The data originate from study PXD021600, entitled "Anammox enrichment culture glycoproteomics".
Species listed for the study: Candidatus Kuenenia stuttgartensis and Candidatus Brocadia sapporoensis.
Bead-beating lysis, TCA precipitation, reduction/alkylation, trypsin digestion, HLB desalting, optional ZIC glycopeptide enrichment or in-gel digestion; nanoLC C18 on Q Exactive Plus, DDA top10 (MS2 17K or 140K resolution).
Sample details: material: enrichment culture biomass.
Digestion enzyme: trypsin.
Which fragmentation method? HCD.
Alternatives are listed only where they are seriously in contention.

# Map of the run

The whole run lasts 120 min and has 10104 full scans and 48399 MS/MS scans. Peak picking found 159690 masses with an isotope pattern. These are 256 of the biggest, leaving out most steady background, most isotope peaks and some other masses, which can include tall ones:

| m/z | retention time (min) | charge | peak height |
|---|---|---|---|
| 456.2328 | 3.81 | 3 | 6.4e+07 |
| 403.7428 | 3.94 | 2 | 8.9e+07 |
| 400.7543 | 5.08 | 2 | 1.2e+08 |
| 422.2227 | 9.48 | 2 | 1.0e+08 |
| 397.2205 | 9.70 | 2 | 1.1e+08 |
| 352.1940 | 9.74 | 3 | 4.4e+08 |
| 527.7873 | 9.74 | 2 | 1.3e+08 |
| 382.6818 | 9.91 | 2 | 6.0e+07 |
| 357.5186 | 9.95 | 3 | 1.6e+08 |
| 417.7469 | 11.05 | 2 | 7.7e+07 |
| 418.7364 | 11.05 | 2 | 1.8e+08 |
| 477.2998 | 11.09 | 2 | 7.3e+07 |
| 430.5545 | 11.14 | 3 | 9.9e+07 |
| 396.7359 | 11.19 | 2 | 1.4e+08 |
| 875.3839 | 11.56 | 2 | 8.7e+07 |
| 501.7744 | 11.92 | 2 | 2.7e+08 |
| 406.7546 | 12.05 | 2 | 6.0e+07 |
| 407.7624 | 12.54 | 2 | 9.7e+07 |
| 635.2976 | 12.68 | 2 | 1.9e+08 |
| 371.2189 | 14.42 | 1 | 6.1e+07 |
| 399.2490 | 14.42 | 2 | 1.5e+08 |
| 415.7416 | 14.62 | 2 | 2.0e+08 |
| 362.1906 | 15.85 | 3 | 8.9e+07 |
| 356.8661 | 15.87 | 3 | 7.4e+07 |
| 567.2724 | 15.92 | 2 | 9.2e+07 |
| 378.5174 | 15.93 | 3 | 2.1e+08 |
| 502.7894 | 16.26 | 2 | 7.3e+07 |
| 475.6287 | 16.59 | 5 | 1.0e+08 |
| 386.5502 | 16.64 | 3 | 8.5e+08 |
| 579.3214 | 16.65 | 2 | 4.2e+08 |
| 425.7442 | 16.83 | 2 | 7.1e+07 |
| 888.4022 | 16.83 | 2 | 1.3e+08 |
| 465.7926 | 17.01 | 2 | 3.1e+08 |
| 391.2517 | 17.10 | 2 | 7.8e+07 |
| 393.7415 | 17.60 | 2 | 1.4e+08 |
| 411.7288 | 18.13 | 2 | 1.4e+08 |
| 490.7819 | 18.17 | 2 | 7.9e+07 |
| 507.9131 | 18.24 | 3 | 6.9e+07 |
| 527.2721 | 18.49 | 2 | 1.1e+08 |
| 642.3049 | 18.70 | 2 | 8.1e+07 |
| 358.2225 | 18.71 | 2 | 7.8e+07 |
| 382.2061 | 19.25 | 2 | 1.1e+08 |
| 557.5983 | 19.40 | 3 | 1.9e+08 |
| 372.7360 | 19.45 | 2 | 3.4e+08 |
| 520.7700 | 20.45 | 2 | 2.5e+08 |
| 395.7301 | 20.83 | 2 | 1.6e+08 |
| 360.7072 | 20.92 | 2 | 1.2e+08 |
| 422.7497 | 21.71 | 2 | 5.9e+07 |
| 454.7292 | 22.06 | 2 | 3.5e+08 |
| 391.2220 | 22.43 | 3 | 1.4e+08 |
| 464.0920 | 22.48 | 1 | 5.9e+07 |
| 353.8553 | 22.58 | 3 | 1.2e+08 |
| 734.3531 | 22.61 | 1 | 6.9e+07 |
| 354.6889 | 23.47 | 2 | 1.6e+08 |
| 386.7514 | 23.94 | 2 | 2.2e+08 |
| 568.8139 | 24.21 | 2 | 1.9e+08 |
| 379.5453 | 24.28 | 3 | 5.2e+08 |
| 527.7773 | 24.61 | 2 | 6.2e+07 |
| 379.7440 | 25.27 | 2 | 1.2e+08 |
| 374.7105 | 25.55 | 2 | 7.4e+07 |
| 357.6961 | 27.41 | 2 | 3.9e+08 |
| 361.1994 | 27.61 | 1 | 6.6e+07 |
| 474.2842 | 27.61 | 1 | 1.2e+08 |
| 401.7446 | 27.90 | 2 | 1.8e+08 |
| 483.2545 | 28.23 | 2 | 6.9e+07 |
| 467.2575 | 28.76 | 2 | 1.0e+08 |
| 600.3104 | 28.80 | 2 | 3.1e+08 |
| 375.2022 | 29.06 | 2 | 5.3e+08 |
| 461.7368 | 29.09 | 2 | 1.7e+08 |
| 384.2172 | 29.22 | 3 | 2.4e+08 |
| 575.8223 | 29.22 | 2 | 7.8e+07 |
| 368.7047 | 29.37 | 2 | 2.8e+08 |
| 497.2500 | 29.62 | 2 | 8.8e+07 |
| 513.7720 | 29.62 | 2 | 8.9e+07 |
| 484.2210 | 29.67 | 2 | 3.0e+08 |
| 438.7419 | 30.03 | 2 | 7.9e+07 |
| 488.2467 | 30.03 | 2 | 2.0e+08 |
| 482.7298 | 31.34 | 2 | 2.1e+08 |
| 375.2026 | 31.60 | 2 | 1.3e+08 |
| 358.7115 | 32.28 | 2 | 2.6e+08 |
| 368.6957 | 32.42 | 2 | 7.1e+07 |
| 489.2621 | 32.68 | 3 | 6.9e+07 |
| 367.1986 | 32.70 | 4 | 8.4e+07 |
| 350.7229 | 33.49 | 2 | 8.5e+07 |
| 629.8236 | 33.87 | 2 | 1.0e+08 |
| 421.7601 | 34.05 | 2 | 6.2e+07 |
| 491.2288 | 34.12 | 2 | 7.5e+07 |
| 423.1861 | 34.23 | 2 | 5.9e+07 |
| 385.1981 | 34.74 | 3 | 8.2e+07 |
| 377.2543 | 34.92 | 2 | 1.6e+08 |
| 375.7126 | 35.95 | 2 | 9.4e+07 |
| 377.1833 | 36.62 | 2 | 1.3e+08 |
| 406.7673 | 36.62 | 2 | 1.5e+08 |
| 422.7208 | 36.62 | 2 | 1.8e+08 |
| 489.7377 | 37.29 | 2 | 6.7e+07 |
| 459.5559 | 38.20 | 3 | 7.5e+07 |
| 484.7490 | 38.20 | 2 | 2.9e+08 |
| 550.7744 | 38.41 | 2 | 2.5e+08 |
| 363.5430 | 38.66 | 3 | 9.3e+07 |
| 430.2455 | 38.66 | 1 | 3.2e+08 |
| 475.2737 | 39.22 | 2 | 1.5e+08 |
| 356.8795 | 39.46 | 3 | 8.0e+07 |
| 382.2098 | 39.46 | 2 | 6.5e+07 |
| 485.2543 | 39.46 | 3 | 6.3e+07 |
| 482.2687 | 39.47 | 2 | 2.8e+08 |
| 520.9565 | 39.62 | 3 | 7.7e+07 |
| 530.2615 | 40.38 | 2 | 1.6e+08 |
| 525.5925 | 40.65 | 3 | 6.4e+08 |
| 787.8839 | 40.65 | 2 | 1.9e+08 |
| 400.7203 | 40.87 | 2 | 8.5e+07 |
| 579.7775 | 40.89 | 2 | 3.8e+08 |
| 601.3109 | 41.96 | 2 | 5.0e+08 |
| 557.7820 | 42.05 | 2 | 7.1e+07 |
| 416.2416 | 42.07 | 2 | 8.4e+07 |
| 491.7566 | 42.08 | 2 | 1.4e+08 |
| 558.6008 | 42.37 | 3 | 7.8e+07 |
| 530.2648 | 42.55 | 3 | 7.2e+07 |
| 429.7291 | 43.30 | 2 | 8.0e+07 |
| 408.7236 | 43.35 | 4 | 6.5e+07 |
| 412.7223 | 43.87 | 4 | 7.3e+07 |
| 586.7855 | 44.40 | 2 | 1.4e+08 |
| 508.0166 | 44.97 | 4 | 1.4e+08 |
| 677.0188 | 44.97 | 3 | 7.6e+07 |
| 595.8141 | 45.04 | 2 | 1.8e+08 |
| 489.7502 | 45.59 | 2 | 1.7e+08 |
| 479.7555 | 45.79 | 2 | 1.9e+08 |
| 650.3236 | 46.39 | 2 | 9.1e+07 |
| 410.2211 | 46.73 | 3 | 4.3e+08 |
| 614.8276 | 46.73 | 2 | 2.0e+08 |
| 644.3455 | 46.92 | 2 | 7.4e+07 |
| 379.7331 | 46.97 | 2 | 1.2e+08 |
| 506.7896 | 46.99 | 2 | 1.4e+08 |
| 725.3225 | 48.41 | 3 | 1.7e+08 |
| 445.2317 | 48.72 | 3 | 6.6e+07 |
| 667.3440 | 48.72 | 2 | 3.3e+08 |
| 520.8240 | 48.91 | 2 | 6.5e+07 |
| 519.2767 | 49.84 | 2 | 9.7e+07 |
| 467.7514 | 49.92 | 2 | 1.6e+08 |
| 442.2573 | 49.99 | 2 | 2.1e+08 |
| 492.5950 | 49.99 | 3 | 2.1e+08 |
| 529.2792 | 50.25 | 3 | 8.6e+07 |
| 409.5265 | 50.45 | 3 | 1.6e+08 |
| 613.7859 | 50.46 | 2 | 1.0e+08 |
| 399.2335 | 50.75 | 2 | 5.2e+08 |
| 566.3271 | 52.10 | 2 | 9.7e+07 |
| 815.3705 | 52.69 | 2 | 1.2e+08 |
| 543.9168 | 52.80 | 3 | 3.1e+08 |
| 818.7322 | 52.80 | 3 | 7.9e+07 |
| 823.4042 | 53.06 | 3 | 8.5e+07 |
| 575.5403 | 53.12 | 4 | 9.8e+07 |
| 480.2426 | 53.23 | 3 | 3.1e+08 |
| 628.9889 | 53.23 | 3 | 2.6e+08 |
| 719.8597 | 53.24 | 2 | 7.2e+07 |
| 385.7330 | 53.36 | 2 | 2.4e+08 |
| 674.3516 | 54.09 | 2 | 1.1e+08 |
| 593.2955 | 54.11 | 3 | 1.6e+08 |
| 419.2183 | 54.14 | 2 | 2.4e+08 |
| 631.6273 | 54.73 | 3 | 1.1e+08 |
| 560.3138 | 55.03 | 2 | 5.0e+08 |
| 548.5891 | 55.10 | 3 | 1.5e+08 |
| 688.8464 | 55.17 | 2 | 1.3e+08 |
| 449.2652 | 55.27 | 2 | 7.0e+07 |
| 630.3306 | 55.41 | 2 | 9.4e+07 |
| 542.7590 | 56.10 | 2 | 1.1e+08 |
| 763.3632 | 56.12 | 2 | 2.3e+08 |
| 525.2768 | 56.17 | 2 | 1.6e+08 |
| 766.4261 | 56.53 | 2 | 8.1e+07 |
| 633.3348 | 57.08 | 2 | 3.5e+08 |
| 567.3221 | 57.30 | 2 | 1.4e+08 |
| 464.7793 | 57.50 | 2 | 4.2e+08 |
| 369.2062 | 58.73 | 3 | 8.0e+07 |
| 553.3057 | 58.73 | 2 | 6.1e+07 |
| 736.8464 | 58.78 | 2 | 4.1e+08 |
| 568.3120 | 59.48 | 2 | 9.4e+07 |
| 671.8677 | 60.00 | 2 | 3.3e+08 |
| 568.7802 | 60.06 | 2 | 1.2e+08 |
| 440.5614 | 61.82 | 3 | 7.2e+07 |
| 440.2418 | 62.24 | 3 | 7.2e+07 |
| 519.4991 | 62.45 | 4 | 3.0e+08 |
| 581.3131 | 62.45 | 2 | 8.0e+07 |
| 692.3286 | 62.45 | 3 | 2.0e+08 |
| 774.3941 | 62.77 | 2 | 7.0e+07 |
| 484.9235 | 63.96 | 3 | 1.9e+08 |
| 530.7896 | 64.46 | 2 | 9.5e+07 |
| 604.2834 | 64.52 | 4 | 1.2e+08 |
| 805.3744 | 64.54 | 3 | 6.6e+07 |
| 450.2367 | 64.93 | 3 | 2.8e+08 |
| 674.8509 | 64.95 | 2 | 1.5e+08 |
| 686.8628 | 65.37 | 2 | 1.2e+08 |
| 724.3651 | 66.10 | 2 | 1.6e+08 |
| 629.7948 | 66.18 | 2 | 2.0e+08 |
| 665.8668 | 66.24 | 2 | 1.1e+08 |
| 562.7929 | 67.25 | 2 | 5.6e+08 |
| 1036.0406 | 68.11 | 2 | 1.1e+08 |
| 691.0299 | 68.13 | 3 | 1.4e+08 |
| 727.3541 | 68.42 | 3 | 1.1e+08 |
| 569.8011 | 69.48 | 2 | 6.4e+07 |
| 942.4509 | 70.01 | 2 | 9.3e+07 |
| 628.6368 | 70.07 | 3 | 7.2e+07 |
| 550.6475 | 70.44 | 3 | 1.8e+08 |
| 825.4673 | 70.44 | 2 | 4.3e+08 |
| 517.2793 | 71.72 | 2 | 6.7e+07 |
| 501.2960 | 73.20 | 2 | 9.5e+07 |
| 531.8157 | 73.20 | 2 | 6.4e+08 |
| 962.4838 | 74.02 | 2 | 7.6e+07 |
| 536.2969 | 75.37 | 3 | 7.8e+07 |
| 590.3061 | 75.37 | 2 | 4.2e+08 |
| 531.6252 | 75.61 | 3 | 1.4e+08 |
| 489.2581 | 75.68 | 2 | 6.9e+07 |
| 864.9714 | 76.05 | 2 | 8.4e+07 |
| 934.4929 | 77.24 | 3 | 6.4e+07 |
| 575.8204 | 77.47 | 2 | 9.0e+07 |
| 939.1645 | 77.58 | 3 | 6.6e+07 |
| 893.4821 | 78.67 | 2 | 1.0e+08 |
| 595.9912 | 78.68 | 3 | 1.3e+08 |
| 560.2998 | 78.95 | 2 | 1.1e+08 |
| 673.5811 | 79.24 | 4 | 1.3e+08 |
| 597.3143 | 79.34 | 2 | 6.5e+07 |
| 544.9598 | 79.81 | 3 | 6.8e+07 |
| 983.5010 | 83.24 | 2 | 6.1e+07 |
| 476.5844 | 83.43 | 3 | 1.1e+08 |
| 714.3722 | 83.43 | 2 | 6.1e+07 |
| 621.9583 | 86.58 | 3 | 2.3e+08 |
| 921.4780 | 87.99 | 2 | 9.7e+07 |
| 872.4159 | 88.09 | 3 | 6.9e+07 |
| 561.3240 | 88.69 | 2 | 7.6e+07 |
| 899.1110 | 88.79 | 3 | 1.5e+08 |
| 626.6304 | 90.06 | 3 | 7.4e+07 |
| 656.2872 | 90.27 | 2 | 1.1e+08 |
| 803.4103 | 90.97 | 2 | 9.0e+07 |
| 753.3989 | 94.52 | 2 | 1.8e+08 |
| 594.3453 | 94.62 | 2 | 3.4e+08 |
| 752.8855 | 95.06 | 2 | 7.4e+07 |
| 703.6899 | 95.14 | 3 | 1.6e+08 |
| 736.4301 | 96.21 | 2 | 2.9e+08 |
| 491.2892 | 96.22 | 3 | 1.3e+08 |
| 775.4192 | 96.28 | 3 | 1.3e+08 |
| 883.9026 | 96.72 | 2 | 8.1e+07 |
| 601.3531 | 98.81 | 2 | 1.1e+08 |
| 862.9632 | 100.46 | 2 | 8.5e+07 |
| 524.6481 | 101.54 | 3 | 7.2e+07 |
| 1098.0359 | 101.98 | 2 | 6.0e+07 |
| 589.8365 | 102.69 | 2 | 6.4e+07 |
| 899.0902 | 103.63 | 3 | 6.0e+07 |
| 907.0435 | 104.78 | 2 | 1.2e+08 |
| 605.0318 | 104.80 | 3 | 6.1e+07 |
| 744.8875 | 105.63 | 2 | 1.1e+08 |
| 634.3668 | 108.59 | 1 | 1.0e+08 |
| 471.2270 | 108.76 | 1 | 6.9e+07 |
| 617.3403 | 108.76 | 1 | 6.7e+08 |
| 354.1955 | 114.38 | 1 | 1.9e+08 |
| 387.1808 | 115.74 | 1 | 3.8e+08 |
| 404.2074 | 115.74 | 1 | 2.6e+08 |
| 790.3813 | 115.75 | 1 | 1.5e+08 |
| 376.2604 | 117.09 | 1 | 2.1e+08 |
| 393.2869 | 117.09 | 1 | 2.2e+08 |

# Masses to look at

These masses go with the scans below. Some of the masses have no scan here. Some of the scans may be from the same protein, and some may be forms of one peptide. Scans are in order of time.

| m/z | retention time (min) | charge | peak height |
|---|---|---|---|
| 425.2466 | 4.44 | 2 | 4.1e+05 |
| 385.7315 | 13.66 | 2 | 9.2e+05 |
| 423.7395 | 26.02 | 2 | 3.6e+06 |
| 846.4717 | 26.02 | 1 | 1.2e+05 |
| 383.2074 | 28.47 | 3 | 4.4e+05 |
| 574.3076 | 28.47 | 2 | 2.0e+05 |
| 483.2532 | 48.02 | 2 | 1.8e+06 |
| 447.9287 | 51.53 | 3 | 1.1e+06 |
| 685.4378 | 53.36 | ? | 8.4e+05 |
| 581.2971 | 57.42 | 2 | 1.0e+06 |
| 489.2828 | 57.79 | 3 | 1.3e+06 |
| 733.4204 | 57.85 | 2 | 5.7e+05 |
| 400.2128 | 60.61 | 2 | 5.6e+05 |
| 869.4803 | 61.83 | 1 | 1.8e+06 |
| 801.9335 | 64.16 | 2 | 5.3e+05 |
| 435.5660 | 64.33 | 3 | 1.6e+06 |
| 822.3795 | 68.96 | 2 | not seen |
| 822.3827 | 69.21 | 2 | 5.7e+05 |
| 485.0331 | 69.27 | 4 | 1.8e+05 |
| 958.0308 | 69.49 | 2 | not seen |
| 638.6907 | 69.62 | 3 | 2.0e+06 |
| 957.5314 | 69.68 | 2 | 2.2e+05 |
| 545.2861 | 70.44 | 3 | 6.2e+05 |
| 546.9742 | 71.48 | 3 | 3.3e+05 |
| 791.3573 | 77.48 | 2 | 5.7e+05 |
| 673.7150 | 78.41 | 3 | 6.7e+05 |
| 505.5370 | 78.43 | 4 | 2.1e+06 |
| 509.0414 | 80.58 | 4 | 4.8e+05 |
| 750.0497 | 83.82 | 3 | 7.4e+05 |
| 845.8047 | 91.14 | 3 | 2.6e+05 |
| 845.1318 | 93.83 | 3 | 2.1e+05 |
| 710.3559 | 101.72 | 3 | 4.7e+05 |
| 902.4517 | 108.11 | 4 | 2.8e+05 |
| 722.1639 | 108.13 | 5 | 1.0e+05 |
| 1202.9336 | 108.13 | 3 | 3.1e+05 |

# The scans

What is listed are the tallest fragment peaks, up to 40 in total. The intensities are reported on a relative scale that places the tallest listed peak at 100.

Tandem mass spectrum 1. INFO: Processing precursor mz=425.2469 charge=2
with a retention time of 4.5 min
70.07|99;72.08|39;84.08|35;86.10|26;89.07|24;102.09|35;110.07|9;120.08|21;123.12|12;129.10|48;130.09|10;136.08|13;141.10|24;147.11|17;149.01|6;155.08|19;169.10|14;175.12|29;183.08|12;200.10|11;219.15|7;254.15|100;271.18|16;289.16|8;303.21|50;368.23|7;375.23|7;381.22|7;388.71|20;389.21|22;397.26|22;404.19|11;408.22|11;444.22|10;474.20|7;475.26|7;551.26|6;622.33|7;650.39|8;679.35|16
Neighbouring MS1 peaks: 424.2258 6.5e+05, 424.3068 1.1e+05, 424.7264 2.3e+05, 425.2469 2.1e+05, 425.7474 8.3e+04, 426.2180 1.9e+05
Interpreted peaks: 147.11 y1, 375.23 y3, 650.39 y5, 200.10 b2, 475.26 b4, 129.10 y1-H2O, 130.09 y1-NH3, 381.22 y6-NH3++, 183.08 b2-NH3, 72.08 Imm-V, 84.08 Imm-K-NH3, 120.08 Imm-F
Putative peptide: AQFKVEK
Estimated confidence: 0.75

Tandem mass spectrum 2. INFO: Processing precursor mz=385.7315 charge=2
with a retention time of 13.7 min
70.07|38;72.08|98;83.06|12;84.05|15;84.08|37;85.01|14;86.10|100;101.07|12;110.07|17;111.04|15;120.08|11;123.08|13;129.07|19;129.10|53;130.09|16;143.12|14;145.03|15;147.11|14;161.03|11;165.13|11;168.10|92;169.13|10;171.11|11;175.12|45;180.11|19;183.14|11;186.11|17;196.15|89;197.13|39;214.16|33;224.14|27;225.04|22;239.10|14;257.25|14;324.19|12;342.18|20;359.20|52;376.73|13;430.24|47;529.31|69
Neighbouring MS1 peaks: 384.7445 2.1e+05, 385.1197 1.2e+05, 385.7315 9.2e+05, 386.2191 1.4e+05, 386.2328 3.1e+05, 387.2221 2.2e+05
Interpreted peaks: 175.12 y1, 359.20 y3, 430.24 y4, 529.31 y5, 342.18 y3-NH3, 224.14 b2-H2O, 324.19 b3-NH3, 101.07 a1, 214.16 a2, 376.73 parent-H2O++, 143.12 internal VA-CO, 171.11 internal VA, 70.07 Imm-P, 72.08 Imm-V, 84.05 Imm-Q-NH3, 86.10 Imm-L/I
Putative peptide: QIVAPSR
Estimated confidence: 0.95

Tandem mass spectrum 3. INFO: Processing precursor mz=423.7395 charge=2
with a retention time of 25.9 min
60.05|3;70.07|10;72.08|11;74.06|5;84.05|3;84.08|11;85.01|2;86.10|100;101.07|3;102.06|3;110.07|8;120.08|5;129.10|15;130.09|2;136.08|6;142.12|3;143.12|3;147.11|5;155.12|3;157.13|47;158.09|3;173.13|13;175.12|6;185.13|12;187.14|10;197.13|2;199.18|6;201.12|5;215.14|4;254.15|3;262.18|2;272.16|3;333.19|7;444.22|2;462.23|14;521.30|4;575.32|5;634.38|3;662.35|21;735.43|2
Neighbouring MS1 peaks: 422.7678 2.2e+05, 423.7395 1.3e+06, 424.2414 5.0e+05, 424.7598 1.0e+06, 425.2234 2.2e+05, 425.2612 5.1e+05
Interpreted peaks: 175.12 y1, 333.19 y3, 462.23 y4, 575.32 y5, 662.35 y6, 185.13 b2, 272.16 b3, 158.09 y1-NH3, 444.22 y4-H2O, 254.15 b3-H2O, 157.13 a2, 173.13 internal LS-CO, 201.12 internal LS, 60.05 Imm-S, 74.06 Imm-T, 84.05 Imm-E-H2O, 86.10 Imm-L/I, 102.06 Imm-E
Putative peptide: ALSIETGR
Estimated confidence: 0.99

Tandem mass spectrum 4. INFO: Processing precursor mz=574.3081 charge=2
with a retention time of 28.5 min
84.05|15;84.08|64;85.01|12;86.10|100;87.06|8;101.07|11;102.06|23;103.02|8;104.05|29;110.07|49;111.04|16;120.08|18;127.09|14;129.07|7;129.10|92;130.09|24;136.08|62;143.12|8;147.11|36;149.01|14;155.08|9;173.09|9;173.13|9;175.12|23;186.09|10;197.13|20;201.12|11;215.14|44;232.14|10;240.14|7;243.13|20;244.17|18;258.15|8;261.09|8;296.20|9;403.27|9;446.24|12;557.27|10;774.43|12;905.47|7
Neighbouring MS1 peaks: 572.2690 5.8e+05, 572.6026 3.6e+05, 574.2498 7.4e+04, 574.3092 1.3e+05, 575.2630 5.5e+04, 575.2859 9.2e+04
Interpreted peaks: 147.11 y1, 403.27 y3, 774.43 y6, 905.47 y7, 243.13 b2, 129.10 y1-H2O, 130.09 y1-NH3, 258.15 y2-NH3, 102.06 a1, 215.14 a2, 84.05 Imm-E-H2O, 84.08 Imm-K-NH3, 86.10 Imm-L/I, 101.07 Imm-Q, 104.05 Imm-M
Putative peptide: ELMEEIKQK
Estimated confidence: 0.98

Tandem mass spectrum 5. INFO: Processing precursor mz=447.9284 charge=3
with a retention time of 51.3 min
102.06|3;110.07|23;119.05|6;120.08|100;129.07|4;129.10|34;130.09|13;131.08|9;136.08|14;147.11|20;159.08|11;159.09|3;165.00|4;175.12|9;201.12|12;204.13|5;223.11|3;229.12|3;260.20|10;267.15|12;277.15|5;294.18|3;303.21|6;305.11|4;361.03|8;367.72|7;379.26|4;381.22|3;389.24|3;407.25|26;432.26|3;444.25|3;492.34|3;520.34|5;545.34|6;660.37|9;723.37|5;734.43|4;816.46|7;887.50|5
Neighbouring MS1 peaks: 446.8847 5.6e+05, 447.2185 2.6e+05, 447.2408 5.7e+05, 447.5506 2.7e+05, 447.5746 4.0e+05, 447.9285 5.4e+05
Interpreted peaks: 147.11 y1, 294.18 y2, 381.22 y3, 723.37 y6, 407.25 b3, 204.13 b3++, 520.34 b4, 734.43 b6, 367.72 b6++, 129.10 y1-H2O, 130.09 y1-NH3, 389.24 b3-H2O, 379.26 a3, 492.34 a4, 201.12 internal DI-CO, 229.12 internal DI, 110.07 Imm-H, 120.08 Imm-F
Putative peptide: RLHIVDINSFK
Estimated confidence: 0.99
Probably mixed in: FFSAAGVDIEKR/3 at m/z 447.24, with 175.12 y1, 303.21 y2, 432.26 y3, 545.34 y4, 660.37 y5, 816.46 y7, 887.50 y8

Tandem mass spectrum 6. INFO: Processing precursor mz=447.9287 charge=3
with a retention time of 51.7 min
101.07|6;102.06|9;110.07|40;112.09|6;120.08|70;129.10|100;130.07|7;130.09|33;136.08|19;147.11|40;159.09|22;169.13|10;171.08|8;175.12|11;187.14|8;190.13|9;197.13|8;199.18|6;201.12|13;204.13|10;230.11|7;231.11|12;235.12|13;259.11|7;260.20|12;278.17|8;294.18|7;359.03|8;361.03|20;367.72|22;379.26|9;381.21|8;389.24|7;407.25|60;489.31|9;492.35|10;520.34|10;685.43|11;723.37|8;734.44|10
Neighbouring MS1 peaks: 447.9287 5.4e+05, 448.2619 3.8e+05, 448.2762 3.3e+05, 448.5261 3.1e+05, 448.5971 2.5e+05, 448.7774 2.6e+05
The same precursor as scan 5 and at about the same time. Recurring here: scan 5's b3++, b4, b6, b6++, y1, y2, y3 and y6.
Interpreted peaks: 147.11 y1, 294.18 y2, 381.21 y3, 723.37 y6, 407.25 b3, 204.13 b3++, 520.34 b4, 734.44 b6, 367.72 b6++, 129.10 y1-H2O, 130.09 y1-NH3, 389.24 b3-H2O, 379.26 a3, 492.35 a4, 110.07 Imm-H, 112.09 Imm-R-NH3, 120.08 Imm-F
Putative peptide: RLHIVDINSFK
Estimated confidence: 0.99

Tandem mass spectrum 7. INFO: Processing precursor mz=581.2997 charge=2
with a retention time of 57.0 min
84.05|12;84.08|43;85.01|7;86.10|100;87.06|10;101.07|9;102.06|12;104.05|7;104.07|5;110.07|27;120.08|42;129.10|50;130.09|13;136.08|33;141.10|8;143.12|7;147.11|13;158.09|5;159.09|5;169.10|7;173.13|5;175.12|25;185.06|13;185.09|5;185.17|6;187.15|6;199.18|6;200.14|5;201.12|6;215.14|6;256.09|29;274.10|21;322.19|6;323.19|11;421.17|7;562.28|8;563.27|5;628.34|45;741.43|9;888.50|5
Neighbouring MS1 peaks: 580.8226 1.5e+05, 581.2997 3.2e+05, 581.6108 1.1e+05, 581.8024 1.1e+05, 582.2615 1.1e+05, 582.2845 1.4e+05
Interpreted peaks: 175.12 y1, 628.34 y6, 741.43 y7, 888.50 y8, 274.10 b3, 421.17 b4, 158.09 y1-NH3, 185.06 b2-H2O, 256.09 b3-H2O, 141.10 internal PA-CO, 169.10 internal PA, 84.05 Imm-E-H2O, 86.10 Imm-L/I, 102.06 Imm-E, 120.08 Imm-F
Putative peptide: DSAFIPAVGER
Estimated confidence: 0.90

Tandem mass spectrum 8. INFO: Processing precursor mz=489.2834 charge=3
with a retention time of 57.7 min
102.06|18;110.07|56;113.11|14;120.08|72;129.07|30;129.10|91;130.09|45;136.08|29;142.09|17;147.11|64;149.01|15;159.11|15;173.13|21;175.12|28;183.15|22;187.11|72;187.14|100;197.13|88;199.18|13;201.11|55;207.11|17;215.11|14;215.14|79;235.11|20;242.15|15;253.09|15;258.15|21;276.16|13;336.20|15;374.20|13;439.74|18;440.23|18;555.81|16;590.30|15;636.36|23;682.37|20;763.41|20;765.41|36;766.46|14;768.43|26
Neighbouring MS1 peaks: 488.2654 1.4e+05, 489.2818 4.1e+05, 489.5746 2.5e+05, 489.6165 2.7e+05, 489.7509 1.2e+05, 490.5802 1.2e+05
Interpreted peaks: 147.11 y1, 276.16 y2, 768.43 y6, 555.81 y9++, 129.10 y1-H2O, 130.09 y1-NH3, 258.15 y2-H2O, 439.74 y7-H2O++, 440.23 y7-NH3++, 102.06 a1, 215.14 a2, 110.07 Imm-H
Putative peptide: EIITLQHELIEK
Estimated confidence: 0.90

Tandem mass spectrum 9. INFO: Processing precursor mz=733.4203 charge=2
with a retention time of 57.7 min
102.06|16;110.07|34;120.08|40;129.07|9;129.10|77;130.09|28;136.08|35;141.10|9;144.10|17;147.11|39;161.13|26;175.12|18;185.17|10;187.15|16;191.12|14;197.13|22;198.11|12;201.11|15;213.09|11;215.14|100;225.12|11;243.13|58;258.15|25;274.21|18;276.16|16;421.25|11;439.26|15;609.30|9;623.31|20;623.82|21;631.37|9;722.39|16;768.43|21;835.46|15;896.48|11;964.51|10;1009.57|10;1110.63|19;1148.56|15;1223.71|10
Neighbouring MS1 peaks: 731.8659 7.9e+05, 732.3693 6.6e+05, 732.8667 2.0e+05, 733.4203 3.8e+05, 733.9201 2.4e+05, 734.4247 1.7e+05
Same neutral mass as scan 8, at another charge and at about the same time. The peaks in common include that scan's y1, y2 and y6.
Interpreted peaks: 147.11 y1, 276.16 y2, 631.37 y5, 768.43 y6, 896.48 y7, 1009.57 y8, 1110.63 y9, 1223.71 y10, 243.13 b2, 835.46 b7, 964.51 b8, 129.10 y1-H2O, 130.09 y1-NH3, 258.15 y2-H2O, 225.12 b2-H2O, 439.26 b4-H2O, 102.06 a1, 215.14 a2, 110.07 Imm-H
Putative peptide: EIITLQHELIEK
Estimated confidence: 0.99

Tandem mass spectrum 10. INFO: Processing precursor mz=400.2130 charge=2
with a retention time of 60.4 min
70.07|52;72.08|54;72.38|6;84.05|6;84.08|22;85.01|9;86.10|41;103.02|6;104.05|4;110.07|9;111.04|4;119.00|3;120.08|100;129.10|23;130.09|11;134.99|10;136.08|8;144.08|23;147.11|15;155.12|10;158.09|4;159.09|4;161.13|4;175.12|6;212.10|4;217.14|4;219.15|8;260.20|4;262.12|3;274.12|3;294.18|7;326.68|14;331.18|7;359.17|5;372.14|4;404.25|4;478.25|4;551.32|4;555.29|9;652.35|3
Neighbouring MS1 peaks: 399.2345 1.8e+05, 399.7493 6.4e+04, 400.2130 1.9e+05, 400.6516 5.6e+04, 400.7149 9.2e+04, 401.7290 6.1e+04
Interpreted peaks: 147.11 y1, 294.18 y2, 555.29 y5, 652.35 y6, 326.68 y6++, 359.17 b4, 129.10 y1-H2O, 130.09 y1-NH3, 217.14 a2, 331.18 a4, 212.10 internal PGG, 262.12 internal GGF, 70.07 Imm-P, 84.08 Imm-K-NH3, 120.08 Imm-F
Putative peptide: FPGGFFK
Estimated confidence: 0.99

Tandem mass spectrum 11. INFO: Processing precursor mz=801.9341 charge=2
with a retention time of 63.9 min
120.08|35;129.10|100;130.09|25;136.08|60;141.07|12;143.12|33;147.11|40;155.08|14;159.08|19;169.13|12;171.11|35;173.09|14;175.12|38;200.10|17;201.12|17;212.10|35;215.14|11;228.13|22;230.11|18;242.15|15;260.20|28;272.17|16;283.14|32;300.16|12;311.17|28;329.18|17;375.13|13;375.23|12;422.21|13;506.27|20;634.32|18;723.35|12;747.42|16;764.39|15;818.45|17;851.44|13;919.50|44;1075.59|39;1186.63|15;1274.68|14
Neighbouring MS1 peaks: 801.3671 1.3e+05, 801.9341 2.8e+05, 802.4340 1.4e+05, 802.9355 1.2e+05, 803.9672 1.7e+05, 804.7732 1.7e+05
Interpreted peaks: 147.11 y1, 260.20 y2, 375.23 y3, 506.27 y4, 634.32 y5, 747.42 y6, 818.45 y7, 919.50 y8, 1075.59 y10, 1274.68 y12, 171.11 b2, 228.13 b3, 329.18 b4, 129.10 y1-H2O, 130.09 y1-NH3, 1186.63 y11-NH3, 311.17 b4-H2O, 143.12 a2, 141.07 internal GT-H2O, 155.08 internal TA-H2O, 159.08 internal GT, 173.09 internal TA, 200.10 internal AQ, 201.12 internal VT, 212.10 internal AGT-H2O, 230.11 internal AGT, 242.15 internal LQ, 375.13 internal QMD
Putative peptide: VAGTAQGVTALQMDIK
Estimated confidence: 0.99

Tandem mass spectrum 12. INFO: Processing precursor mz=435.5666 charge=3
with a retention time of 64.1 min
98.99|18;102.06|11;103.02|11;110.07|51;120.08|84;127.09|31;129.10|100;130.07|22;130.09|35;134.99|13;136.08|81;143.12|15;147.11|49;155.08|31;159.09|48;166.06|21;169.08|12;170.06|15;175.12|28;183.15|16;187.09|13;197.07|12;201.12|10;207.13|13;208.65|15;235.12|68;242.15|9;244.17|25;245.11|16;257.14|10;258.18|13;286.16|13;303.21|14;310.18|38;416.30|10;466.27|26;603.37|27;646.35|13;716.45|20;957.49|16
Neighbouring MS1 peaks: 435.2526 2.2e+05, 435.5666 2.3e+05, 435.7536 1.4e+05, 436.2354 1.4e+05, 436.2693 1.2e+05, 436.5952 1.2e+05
Interpreted peaks: 147.11 y1, 310.18 y2, 466.27 y4, 957.49 y8, 129.10 y1-H2O, 130.09 y1-NH3, 183.15 a2, 207.13 internal PH-CO, 235.12 internal PH, 110.07 Imm-H, 120.08 Imm-F, 136.08 Imm-Y, 159.09 Imm-W
Putative peptide: IPHFGTWGVYK
Estimated confidence: 0.85

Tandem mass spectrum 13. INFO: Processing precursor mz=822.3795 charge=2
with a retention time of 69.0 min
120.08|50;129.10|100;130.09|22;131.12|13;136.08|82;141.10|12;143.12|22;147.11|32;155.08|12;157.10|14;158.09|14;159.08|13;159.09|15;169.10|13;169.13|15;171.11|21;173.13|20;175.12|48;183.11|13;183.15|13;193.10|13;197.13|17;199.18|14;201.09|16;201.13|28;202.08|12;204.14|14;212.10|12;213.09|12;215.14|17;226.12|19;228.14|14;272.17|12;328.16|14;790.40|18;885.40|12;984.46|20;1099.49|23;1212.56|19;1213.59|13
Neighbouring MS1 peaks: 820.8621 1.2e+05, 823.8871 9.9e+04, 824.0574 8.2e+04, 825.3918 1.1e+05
Interpreted peaks: 175.12 y1, 885.40 y7, 984.46 y8, 1099.49 y9, 1212.56 y10, 158.09 y1-NH3, 226.12 b3-H2O, 136.08 Imm-Y
Putative peptide: GSVGMLDVNTMNYSR
Estimated confidence: 0.90

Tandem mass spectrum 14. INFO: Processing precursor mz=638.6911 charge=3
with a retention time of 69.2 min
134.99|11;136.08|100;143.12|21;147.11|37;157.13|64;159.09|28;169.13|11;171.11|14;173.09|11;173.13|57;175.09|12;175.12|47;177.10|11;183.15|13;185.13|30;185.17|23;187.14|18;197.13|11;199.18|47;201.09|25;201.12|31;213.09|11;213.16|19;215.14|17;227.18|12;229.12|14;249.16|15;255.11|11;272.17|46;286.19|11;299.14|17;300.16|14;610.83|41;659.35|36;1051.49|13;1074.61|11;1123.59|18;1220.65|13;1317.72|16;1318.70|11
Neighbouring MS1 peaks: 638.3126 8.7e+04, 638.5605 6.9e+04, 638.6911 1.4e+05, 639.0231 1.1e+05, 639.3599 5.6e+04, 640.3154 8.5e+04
Interpreted peaks: 175.12 y1, 1123.59 y9, 1220.65 y10, 610.83 y10++, 659.35 y11++, 185.13 b2, 157.13 a2, 300.16 internal AEV, 136.08 Imm-Y
Putative peptide: ALAEVLPPPNKFPYTTR
Estimated confidence: 0.90

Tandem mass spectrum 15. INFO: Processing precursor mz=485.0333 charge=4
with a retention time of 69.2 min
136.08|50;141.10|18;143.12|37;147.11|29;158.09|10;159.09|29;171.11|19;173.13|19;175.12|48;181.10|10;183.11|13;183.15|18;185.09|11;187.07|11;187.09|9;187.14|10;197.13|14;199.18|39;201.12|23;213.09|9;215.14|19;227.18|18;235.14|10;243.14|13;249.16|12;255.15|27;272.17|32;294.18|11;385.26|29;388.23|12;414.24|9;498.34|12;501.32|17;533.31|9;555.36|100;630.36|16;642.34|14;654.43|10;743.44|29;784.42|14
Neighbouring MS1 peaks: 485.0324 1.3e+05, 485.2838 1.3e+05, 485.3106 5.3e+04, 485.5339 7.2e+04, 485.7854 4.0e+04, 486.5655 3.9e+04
Interpreted peaks: 175.12 y1, 272.17 y2, 385.26 y3, 498.34 y4, 555.36 y5, 654.43 y6, 171.11 b2, 414.24 b4, 642.34 b11++, 158.09 y1-NH3, 255.15 y2-NH3, 141.10 b3-H2O++, 143.12 a2, 187.14 internal IT-CO, 197.13 internal IT-H2O, 215.14 internal IT
Putative peptide: GLKDIRPITC[Carbamidomethyl]EVGILPR
Estimated confidence: 0.99
Probably mixed in: LLLEIVGGR/2 at m/z 485.31, with 227.18 b2, 388.23 y4, 501.32 y5, 630.36 y6, 743.44 y7

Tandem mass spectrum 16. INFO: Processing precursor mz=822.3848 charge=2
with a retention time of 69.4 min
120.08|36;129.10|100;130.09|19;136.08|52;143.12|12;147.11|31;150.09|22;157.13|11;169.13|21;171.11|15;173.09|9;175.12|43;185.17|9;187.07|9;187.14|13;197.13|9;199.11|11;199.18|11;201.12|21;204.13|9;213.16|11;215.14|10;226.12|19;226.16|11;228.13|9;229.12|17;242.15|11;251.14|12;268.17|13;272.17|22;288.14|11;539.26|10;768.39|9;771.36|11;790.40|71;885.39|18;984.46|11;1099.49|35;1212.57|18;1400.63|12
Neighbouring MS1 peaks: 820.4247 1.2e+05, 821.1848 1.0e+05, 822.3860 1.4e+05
The same precursor as scan 13 and at about the same time. Recurring here: scan 13's y1, y7, y8, y9 and y10.
Interpreted peaks: 175.12 y1, 539.26 y4, 771.36 y6, 885.39 y7, 984.46 y8, 1099.49 y9, 1212.57 y10, 1400.63 y12, 226.12 b3-H2O, 288.14 internal VGM, 136.08 Imm-Y
Putative peptide: GSVGMLDVNTMNYSR
Estimated confidence: 0.99

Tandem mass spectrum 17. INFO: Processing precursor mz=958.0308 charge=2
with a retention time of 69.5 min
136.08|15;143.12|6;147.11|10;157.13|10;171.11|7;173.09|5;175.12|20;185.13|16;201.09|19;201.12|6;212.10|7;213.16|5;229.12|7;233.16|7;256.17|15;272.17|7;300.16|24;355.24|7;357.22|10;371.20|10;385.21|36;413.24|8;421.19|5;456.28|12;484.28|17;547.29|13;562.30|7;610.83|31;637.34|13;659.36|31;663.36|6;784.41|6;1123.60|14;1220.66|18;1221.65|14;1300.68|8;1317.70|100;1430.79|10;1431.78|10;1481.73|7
Interpreted peaks: 175.12 y1, 637.34 y5, 784.41 y6, 1123.60 y9, 562.30 y9++, 1220.66 y10, 610.83 y10++, 1317.70 y11, 659.36 y11++, 1430.79 y12, 185.13 b2, 256.17 b3, 385.21 b4, 484.28 b5, 1300.68 y11-NH3, 157.13 a2, 357.22 a4, 456.28 a5, 173.09 internal AE-CO, 201.09 internal AE, 201.12 internal EV-CO, 212.10 internal PN, 213.16 internal VL, 229.12 internal EV, 300.16 internal AEV, 413.24 internal LAEV, 136.08 Imm-Y
Putative peptide: ALAEVLPPPNKFPYTTR isolated at M+1
Estimated confidence: 0.99

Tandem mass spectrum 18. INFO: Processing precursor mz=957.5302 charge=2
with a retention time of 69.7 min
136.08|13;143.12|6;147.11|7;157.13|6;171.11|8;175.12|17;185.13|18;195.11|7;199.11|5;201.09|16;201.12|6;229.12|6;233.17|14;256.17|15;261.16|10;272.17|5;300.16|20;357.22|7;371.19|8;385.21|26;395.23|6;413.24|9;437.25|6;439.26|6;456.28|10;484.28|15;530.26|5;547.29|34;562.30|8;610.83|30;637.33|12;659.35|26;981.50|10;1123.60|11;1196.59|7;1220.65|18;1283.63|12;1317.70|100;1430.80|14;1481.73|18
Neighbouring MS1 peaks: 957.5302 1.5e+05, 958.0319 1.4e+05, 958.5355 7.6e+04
Same neutral mass as scan 14, at another charge and at about the same time. Recurring here: that scan's b2, y1, y9, y10, y10++ and y11++.
Interpreted peaks: 175.12 y1, 637.33 y5, 1123.60 y9, 562.30 y9++, 1220.65 y10, 610.83 y10++, 1317.70 y11, 659.35 y11++, 1430.80 y12, 185.13 b2, 256.17 b3, 385.21 b4, 484.28 b5, 157.13 a2, 357.22 a4, 456.28 a5, 195.11 internal PP, 201.09 internal AE, 201.12 internal EV-CO, 229.12 internal EV, 300.16 internal AEV, 413.24 internal LAEV, 437.25 internal PPNK, 439.26 internal EVLP, 136.08 Imm-Y
Putative peptide: ALAEVLPPPNKFPYTTR
Estimated confidence: 0.99

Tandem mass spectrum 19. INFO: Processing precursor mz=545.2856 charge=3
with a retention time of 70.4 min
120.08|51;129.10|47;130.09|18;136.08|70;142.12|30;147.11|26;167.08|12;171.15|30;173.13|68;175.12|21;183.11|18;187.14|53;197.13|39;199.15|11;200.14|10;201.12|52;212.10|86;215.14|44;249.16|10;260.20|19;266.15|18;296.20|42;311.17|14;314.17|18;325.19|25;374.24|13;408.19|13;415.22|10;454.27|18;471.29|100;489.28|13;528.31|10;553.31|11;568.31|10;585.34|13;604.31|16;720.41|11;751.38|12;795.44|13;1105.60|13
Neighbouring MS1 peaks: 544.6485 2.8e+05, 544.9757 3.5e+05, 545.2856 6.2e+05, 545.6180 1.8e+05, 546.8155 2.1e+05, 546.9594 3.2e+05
Interpreted peaks: 175.12 y1, 489.28 y4, 604.31 y5, 751.38 y6, 720.41 b6, 120.08 Imm-F, 136.08 Imm-Y
Putative peptide: RLYLSSYFDNTVR
Estimated confidence: 0.90

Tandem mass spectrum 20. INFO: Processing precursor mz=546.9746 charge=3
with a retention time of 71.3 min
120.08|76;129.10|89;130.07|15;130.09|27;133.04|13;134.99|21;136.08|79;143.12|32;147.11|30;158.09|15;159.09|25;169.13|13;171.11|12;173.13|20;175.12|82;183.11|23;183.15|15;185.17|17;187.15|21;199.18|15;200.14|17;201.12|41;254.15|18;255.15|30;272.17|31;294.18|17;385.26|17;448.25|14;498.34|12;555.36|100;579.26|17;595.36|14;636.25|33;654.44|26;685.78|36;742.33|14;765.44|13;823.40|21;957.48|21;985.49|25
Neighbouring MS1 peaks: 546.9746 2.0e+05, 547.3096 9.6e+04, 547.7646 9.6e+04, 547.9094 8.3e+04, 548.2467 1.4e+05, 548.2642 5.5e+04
Compared with scan 15, this peptide measures about 298.20 Da lighter. The peaks in common include scan 15's y1, y2, y3, y4, y5 and y6.
Interpreted peaks: 175.12 y1, 272.17 y2, 385.26 y3, 498.34 y4, 555.36 y5, 654.44 y6, 595.36 b5, 985.49 b8, 158.09 y1-NH3, 255.15 y2-NH3, 201.12 a2, 957.48 a8, 133.04 Imm-C(cam)
Putative peptide: DIRPITC[Carbamidomethyl]EVGILPR
Estimated confidence: 0.99

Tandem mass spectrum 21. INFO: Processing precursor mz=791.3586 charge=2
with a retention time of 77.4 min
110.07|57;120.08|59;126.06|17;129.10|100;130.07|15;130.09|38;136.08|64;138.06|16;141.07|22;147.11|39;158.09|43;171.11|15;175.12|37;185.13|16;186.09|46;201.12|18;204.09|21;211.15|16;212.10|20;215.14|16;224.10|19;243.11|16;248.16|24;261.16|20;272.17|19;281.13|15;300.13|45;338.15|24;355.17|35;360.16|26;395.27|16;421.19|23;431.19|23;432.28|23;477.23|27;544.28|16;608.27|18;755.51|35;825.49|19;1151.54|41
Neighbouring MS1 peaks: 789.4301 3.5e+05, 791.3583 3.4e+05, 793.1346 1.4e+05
Interpreted peaks: 147.11 y1, 261.16 y2, 477.23 y4, 608.27 y5, 1151.54 y10, 186.09 b2, 243.11 b3, 300.13 b4, 129.10 y1-H2O, 130.09 y1-NH3, 158.09 a2, 360.16 internal PFD, 431.19 internal PFDA, 120.08 Imm-F
Putative peptide: NAGGMPFDALMSENK
Estimated confidence: 0.99

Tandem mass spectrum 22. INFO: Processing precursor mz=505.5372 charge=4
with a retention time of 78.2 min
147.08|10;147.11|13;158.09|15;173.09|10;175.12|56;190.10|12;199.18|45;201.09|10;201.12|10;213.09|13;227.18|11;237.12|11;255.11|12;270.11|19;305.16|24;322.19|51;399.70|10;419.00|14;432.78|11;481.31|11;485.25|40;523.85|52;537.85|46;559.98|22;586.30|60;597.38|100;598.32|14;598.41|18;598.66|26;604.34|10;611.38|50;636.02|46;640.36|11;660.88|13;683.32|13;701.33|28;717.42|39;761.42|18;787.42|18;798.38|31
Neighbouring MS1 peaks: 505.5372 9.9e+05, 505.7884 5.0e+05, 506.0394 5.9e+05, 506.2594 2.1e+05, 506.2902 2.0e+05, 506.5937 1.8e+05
Interpreted peaks: 175.12 y1, 322.19 y2, 485.25 y3, 586.30 y4, 701.33 y5, 798.38 y6, 399.70 y6++, 761.42 y12++, 559.98 y13+++, 598.32 y14+++, 636.02 y15+++, 227.18 b2, 432.78 b7++, 537.85 b9++, 611.38 b10++, 717.42 b12++, 158.09 y1-NH3, 305.16 y2-NH3, 683.32 y5-H2O, 199.18 a2, 213.09 internal PD, 598.66 y14+++ isotope
Putative peptide: LIDRPIRPLFPDTYFR
Estimated confidence: 0.99

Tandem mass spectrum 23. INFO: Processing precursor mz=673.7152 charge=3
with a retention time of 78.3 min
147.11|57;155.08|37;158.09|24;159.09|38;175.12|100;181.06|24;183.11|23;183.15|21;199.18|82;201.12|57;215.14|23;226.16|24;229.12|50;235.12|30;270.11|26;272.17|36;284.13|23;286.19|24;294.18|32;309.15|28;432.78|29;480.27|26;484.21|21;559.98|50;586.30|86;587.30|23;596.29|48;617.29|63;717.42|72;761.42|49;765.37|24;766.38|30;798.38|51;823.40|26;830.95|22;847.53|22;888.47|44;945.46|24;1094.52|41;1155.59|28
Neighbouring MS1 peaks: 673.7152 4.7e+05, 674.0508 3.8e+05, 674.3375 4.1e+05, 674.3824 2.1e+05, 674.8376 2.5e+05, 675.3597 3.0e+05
Same neutral mass as scan 22, in a different charge state and at about the same time. Recurring here: scan 22's b7++, b12++, y1, y4, y6, y12++ and y13+++.
Interpreted peaks: 175.12 y1, 586.30 y4, 798.38 y6, 945.46 y7, 1155.59 y9, 761.42 y12++, 559.98 y13+++, 432.78 b7++, 717.42 b12++, 158.09 y1-NH3, 830.95 y13-NH3++, 888.47 y14-NH3++, 199.18 a2, 201.12 internal ID-CO, 229.12 internal ID
Putative peptide: LIDRPIRPLFPDTYFR
Estimated confidence: 0.90

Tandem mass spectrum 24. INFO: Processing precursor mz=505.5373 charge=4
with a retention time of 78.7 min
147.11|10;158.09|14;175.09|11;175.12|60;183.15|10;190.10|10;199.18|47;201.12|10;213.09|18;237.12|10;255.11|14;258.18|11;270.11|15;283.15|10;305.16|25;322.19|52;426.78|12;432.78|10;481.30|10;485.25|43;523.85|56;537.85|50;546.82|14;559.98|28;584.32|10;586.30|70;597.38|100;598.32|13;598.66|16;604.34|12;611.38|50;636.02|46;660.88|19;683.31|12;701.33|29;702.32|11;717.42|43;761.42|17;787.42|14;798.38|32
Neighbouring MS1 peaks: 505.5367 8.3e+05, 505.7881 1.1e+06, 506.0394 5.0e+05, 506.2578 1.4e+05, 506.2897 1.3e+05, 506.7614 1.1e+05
Same precursor as scan 22 and at about the same time. Shared peaks include that scan's y3, y4, y5, y6, y12++, y13+++, y14+++ and y15+++.
Interpreted peaks: 175.12 y1, 322.19 y2, 485.25 y3, 586.30 y4, 701.33 y5, 798.38 y6, 761.42 y12++, 559.98 y13+++, 598.32 y14+++, 636.02 y15+++, 432.78 b7++, 481.30 b8++, 537.85 b9++, 611.38 b10++, 717.42 b12++, 158.09 y1-NH3, 305.16 y2-NH3, 683.31 y5-H2O, 199.18 a2, 213.09 internal PD, 598.66 y14+++ isotope
Putative peptide: LIDRPIRPLFPDTYFR
Estimated confidence: 0.99

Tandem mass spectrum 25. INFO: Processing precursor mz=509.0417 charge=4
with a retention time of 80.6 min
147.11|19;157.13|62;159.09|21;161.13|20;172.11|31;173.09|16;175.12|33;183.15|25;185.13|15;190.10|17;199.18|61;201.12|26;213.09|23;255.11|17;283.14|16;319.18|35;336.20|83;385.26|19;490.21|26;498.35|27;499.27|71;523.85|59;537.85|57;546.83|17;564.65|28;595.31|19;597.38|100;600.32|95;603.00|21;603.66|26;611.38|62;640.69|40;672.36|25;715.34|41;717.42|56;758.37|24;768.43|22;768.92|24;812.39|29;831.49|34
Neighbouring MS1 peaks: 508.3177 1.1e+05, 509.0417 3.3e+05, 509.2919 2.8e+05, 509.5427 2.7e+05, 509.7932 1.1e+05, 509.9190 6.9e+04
Compared with scan 23, this peptide measures about 14.01 Da heavier. The peaks in common include scan 23's b12++. Moved by the same mass, divided by the ion's charge: that scan's y4 to 600.32, y6 to 812.39, y12++ to 768.43, y13+++ to 564.65.
Interpreted peaks: 336.20 y2, 499.27 y3, 600.32 y4, 715.34 y5, 812.39 y6, 768.43 y12++, 564.65 y13+++, 603.00 y14+++, 640.69 y15+++, 537.85 b9++, 611.38 b10++, 717.42 b12++, 172.11 y1-NH3, 319.18 y2-NH3, 199.18 a2, 213.09 internal PD, 768.92 y12++ isotope
Putative peptide: LIDRPIRPLFPDTYFR[Methyl]
Estimated confidence: 0.80

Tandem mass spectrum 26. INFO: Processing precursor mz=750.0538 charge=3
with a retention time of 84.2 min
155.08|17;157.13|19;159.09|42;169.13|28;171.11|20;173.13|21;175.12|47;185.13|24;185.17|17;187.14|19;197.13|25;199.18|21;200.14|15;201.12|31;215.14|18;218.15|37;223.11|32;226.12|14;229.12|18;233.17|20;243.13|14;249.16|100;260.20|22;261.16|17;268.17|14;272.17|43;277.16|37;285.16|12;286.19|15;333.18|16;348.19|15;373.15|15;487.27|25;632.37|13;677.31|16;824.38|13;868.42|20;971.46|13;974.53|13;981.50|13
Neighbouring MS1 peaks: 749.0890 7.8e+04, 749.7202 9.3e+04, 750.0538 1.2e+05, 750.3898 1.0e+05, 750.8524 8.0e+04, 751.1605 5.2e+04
Interpreted peaks: 218.15 y2, 333.18 y3, 632.37 y6, 277.16 b2, 348.19 b3, 868.42 b8, 200.14 y2-H2O, 201.12 y2-NH3, 249.16 a2, 285.16 internal AVN
Putative peptide: YIAVNYSGDKEDFLTVVDAK isolated at M+1
Estimated confidence: 0.75

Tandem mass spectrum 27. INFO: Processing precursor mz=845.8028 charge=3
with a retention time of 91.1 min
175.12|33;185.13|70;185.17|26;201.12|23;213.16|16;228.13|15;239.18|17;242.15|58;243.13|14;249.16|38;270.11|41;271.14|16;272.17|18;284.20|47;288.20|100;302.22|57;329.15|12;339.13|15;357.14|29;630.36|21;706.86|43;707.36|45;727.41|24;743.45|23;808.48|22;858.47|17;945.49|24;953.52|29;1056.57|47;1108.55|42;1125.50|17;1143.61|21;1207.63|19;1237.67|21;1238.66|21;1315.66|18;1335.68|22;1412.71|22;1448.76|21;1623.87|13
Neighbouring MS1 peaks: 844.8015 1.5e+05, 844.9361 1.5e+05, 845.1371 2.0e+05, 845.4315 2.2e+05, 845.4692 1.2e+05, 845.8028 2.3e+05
Interpreted peaks: 953.52 y9, 1237.67 y12, 1623.87 y16, 185.13 b2, 284.20 b3, 201.12 y4-NH3++, 1448.76 b15-H2O
Putative peptide: LAVIENGVLSGEIGNLGNLNHATVK isolated at M+3
Estimated confidence: 0.40
Other possibilities: LAVIEN[Deamidated]GVLSGEIGNLGNLNHATVK isolated at M+2 - 0.20
Either deamidation, or the instrument picked a heavier isotope.

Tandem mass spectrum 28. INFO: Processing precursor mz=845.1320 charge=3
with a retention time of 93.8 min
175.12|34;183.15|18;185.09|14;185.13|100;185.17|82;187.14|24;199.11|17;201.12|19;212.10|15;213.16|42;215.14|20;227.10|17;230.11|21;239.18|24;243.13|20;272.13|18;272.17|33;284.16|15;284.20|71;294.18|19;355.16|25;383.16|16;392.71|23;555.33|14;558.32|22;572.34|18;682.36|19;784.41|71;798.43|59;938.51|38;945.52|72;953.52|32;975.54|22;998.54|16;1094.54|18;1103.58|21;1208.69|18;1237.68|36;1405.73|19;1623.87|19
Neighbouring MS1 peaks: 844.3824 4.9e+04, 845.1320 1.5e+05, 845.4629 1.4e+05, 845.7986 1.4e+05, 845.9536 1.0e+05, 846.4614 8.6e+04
Interpreted peaks: 555.33 y5, 953.52 y9, 1237.68 y12, 1623.87 y16, 185.13 b2, 284.20 b3, 201.12 y4-NH3++, 938.51 y19-NH3++, 272.13 internal N[Deamidated]GV
Putative peptide: LAVIEN[Deamidated]GVLSGEIGNLGNLNHATVK
Estimated confidence: 0.75
Other possibilities: LAVIENGVLSGEIGNLGNLNHATVK isolated at M+1 - 0.15
Either deamidation, or the instrument picked a heavier isotope.

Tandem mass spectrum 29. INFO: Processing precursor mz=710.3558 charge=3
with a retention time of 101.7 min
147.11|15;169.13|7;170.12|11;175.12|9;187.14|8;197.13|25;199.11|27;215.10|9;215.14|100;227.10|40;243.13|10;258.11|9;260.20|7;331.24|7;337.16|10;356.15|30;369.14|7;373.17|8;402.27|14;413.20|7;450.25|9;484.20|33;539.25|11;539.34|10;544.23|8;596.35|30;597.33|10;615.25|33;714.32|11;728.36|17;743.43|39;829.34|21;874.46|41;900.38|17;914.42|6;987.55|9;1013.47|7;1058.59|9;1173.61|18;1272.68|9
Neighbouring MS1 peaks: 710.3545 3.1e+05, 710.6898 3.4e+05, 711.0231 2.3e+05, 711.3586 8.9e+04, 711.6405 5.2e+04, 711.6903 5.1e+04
Interpreted peaks: 147.11 y1, 260.20 y2, 331.24 y3, 402.27 y4, 539.34 y5, 596.35 y6, 743.43 y7, 874.46 y8, 987.55 y9, 1058.59 y10, 1173.61 y11, 1272.68 y12, 243.13 b2, 215.14 a2, 199.11 internal PE-CO, 215.10 internal VD, 227.10 internal PE, 258.11 internal EQ, 337.16 internal GHAA, 356.15 internal PEE, 413.20 internal FGHA, 484.20 internal PEEQ, 615.25 internal PEEQM, 714.32 internal PEEQMV
Putative peptide: EIPEEQMVDAIMFGHAAIK
Estimated confidence: 0.99

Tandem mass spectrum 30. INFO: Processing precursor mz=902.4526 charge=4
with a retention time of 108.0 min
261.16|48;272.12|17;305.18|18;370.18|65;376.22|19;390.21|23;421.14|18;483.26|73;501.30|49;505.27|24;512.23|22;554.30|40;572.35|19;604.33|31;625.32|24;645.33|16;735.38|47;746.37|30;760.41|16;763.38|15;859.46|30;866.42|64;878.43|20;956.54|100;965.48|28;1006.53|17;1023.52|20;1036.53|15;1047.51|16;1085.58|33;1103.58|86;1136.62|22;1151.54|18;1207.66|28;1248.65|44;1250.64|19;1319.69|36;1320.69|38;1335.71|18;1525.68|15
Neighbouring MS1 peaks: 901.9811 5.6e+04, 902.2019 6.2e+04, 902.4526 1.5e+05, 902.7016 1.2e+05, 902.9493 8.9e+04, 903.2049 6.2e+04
Interpreted peaks: 305.18 y3, 376.22 y4, 505.27 y5, 604.33 y6, 735.38 y7, 866.42 y8, 965.48 y9, 1036.53 y10, 1151.54 y11, 1525.68 y15, 261.16 b2, 1023.52 b9, 1136.62 b10, 1207.66 b11, 1335.71 b12, 878.43 b16++, 1006.53 b9-NH3, 746.37 b14-H2O++, 421.14 internal SSMD
Putative peptide: FIINPTHAELAQSSMDIVISGTEDAVMMVEASAK isolated at M+1
Estimated confidence: 0.90

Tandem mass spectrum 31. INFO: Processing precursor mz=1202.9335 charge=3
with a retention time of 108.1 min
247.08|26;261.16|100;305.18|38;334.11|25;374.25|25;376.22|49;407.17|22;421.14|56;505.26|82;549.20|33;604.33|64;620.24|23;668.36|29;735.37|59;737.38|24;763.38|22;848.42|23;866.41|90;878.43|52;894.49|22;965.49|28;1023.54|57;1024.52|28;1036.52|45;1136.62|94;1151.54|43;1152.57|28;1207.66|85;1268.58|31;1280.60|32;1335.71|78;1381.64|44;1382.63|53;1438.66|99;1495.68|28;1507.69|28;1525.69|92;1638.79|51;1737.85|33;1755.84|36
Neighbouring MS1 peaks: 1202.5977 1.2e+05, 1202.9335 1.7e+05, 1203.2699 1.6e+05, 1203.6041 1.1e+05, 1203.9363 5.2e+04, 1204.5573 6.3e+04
Interpreted peaks: 305.18 y3, 376.22 y4, 505.26 y5, 604.33 y6, 735.37 y7, 866.41 y8, 965.49 y9, 1036.52 y10, 1151.54 y11, 1280.60 y12, 1381.64 y13, 1438.66 y14, 1525.69 y15, 1638.79 y16, 1737.85 y17, 261.16 b2, 374.25 b3, 894.49 b8, 1023.54 b9, 1136.62 b10, 1207.66 b11, 1335.71 b12, 668.36 b12++, 1755.84 b16, 878.43 b16++, 1507.69 y15-H2O, 247.08 internal MD, 334.11 internal SMD
Putative peptide: FIINPTHAELAQSSMDIVISGTEDAVMMVEASAK isolated at M+1
Estimated confidence: 0.99

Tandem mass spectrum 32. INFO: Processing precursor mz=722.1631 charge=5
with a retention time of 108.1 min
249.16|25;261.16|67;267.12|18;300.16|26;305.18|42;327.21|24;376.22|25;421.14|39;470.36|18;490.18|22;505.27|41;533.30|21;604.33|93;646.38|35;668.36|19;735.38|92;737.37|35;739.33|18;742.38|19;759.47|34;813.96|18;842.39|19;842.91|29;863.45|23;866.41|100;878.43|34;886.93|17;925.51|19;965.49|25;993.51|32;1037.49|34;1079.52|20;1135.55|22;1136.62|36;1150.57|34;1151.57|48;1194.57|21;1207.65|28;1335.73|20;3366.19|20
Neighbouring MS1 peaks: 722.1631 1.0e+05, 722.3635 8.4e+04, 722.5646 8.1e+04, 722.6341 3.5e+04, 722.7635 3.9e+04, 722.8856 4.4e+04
Interpreted peaks: 305.18 y3, 376.22 y4, 505.27 y5, 604.33 y6, 735.38 y7, 866.41 y8, 965.49 y9, 1151.57 y11, 261.16 b2, 1136.62 b10, 1207.65 b11, 1335.73 b12, 668.36 b12++, 878.43 b16++, 300.16 internal VEA, 421.14 internal SSMD
Putative peptide: FIINPTHAELAQSSMDIVISGTEDAVMMVEASAK isolated at M+1
Estimated confidence: 0.90

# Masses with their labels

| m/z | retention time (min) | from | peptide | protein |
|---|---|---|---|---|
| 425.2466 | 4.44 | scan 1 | AQFKVEK (uncertain) | pnp, if the peptide is right |
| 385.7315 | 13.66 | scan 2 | QIVAPSR | pnp |
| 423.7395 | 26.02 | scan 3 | ALSIETGR | pnp |
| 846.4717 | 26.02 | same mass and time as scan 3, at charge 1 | ALSIETGR | pnp |
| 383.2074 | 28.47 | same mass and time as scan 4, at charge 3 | ELMEEIKQK | pnp |
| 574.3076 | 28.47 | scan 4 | ELMEEIKQK | pnp |
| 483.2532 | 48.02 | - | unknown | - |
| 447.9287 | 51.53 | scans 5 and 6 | RLHIVDINSFK | nirF |
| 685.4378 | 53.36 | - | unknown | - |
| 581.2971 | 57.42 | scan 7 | DSAFIPAVGER | nirF |
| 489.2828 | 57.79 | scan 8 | EIITLQHELIEK | pnp |
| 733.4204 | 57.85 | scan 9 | EIITLQHELIEK | pnp |
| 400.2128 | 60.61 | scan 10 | FPGGFFK | pnp |
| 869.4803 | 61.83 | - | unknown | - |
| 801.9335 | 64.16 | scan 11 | VAGTAQGVTALQMDIK | pnp |
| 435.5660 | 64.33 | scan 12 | IPHFGTWGVYK | nirF |
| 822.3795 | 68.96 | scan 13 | GSVGMLDVNTMNYSR | nirF |
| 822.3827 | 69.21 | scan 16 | GSVGMLDVNTMNYSR | nirF |
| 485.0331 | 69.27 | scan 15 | GLKDIRPITC[Carbamidomethyl]EVGILPR | pnp |
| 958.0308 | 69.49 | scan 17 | ALAEVLPPPNKFPYTTR isolated at M+1 | pnp |
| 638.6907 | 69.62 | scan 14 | ALAEVLPPPNKFPYTTR | pnp |
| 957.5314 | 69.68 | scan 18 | ALAEVLPPPNKFPYTTR | pnp |
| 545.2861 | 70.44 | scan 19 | RLYLSSYFDNTVR | nirF |
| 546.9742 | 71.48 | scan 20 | DIRPITC[Carbamidomethyl]EVGILPR | pnp |
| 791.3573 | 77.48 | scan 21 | NAGGMPFDALMSENK | nirF |
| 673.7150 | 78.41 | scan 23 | LIDRPIRPLFPDTYFR | pnp |
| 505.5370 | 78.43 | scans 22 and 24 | LIDRPIRPLFPDTYFR | pnp |
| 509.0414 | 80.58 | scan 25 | LIDRPIRPLFPDTYFR[Methyl] (uncertain) | pnp, if the peptide is right |
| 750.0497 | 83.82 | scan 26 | YIAVNYSGDKEDFLTVVDAK isolated at M+1 (uncertain) | nirF, if the peptide is right |
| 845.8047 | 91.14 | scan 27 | LAVIENGVLSGEIGNLGNLNHATVK isolated at M+3 (only a guess) | nirF, if the peptide is right |
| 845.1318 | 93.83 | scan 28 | LAVIEN[Deamidated]GVLSGEIGNLGNLNHATVK (uncertain) | nirF |
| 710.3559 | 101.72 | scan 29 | EIPEEQMVDAIMFGHAAIK | pnp |
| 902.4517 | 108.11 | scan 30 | FIINPTHAELAQSSMDIVISGTEDAVMMVEASAK isolated at M+1 | pnp |
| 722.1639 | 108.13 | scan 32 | FIINPTHAELAQSSMDIVISGTEDAVMMVEASAK isolated at M+1 | pnp |
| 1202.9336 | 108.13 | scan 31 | FIINPTHAELAQSSMDIVISGTEDAVMMVEASAK isolated at M+1 | pnp |

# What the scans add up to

- Scans 2, 3, 4, 8, 9, 10, 11, 14, 15, 17, 18, 20, 22, 23, 24, 29, 30, 31 and 32: 12 peptides of Polyribonucleotide nucleotidyltransferase (pnp, Q1PVN2, Kuenenia stuttgartiensis). These scans cover residues 14-21, 72-78, 93-108, 160-224, 230-236, 240-248, 321-337, 411-427 and 496-511 of its 705 residues. Scans 1 and 25 may belong here too.
- Scans 5, 6, 7, 12, 13, 16, 19, 21 and 28: 7 peptides of Heme d1 biosynthesis protein NirF (nirF, Q1Q4H1, Kuenenia stuttgartiensis). These scans cover residues 63-87, 198-212, 221-235, 249-281 and 347-359 of its 387 residues. Scans 26 and 27 may belong here too.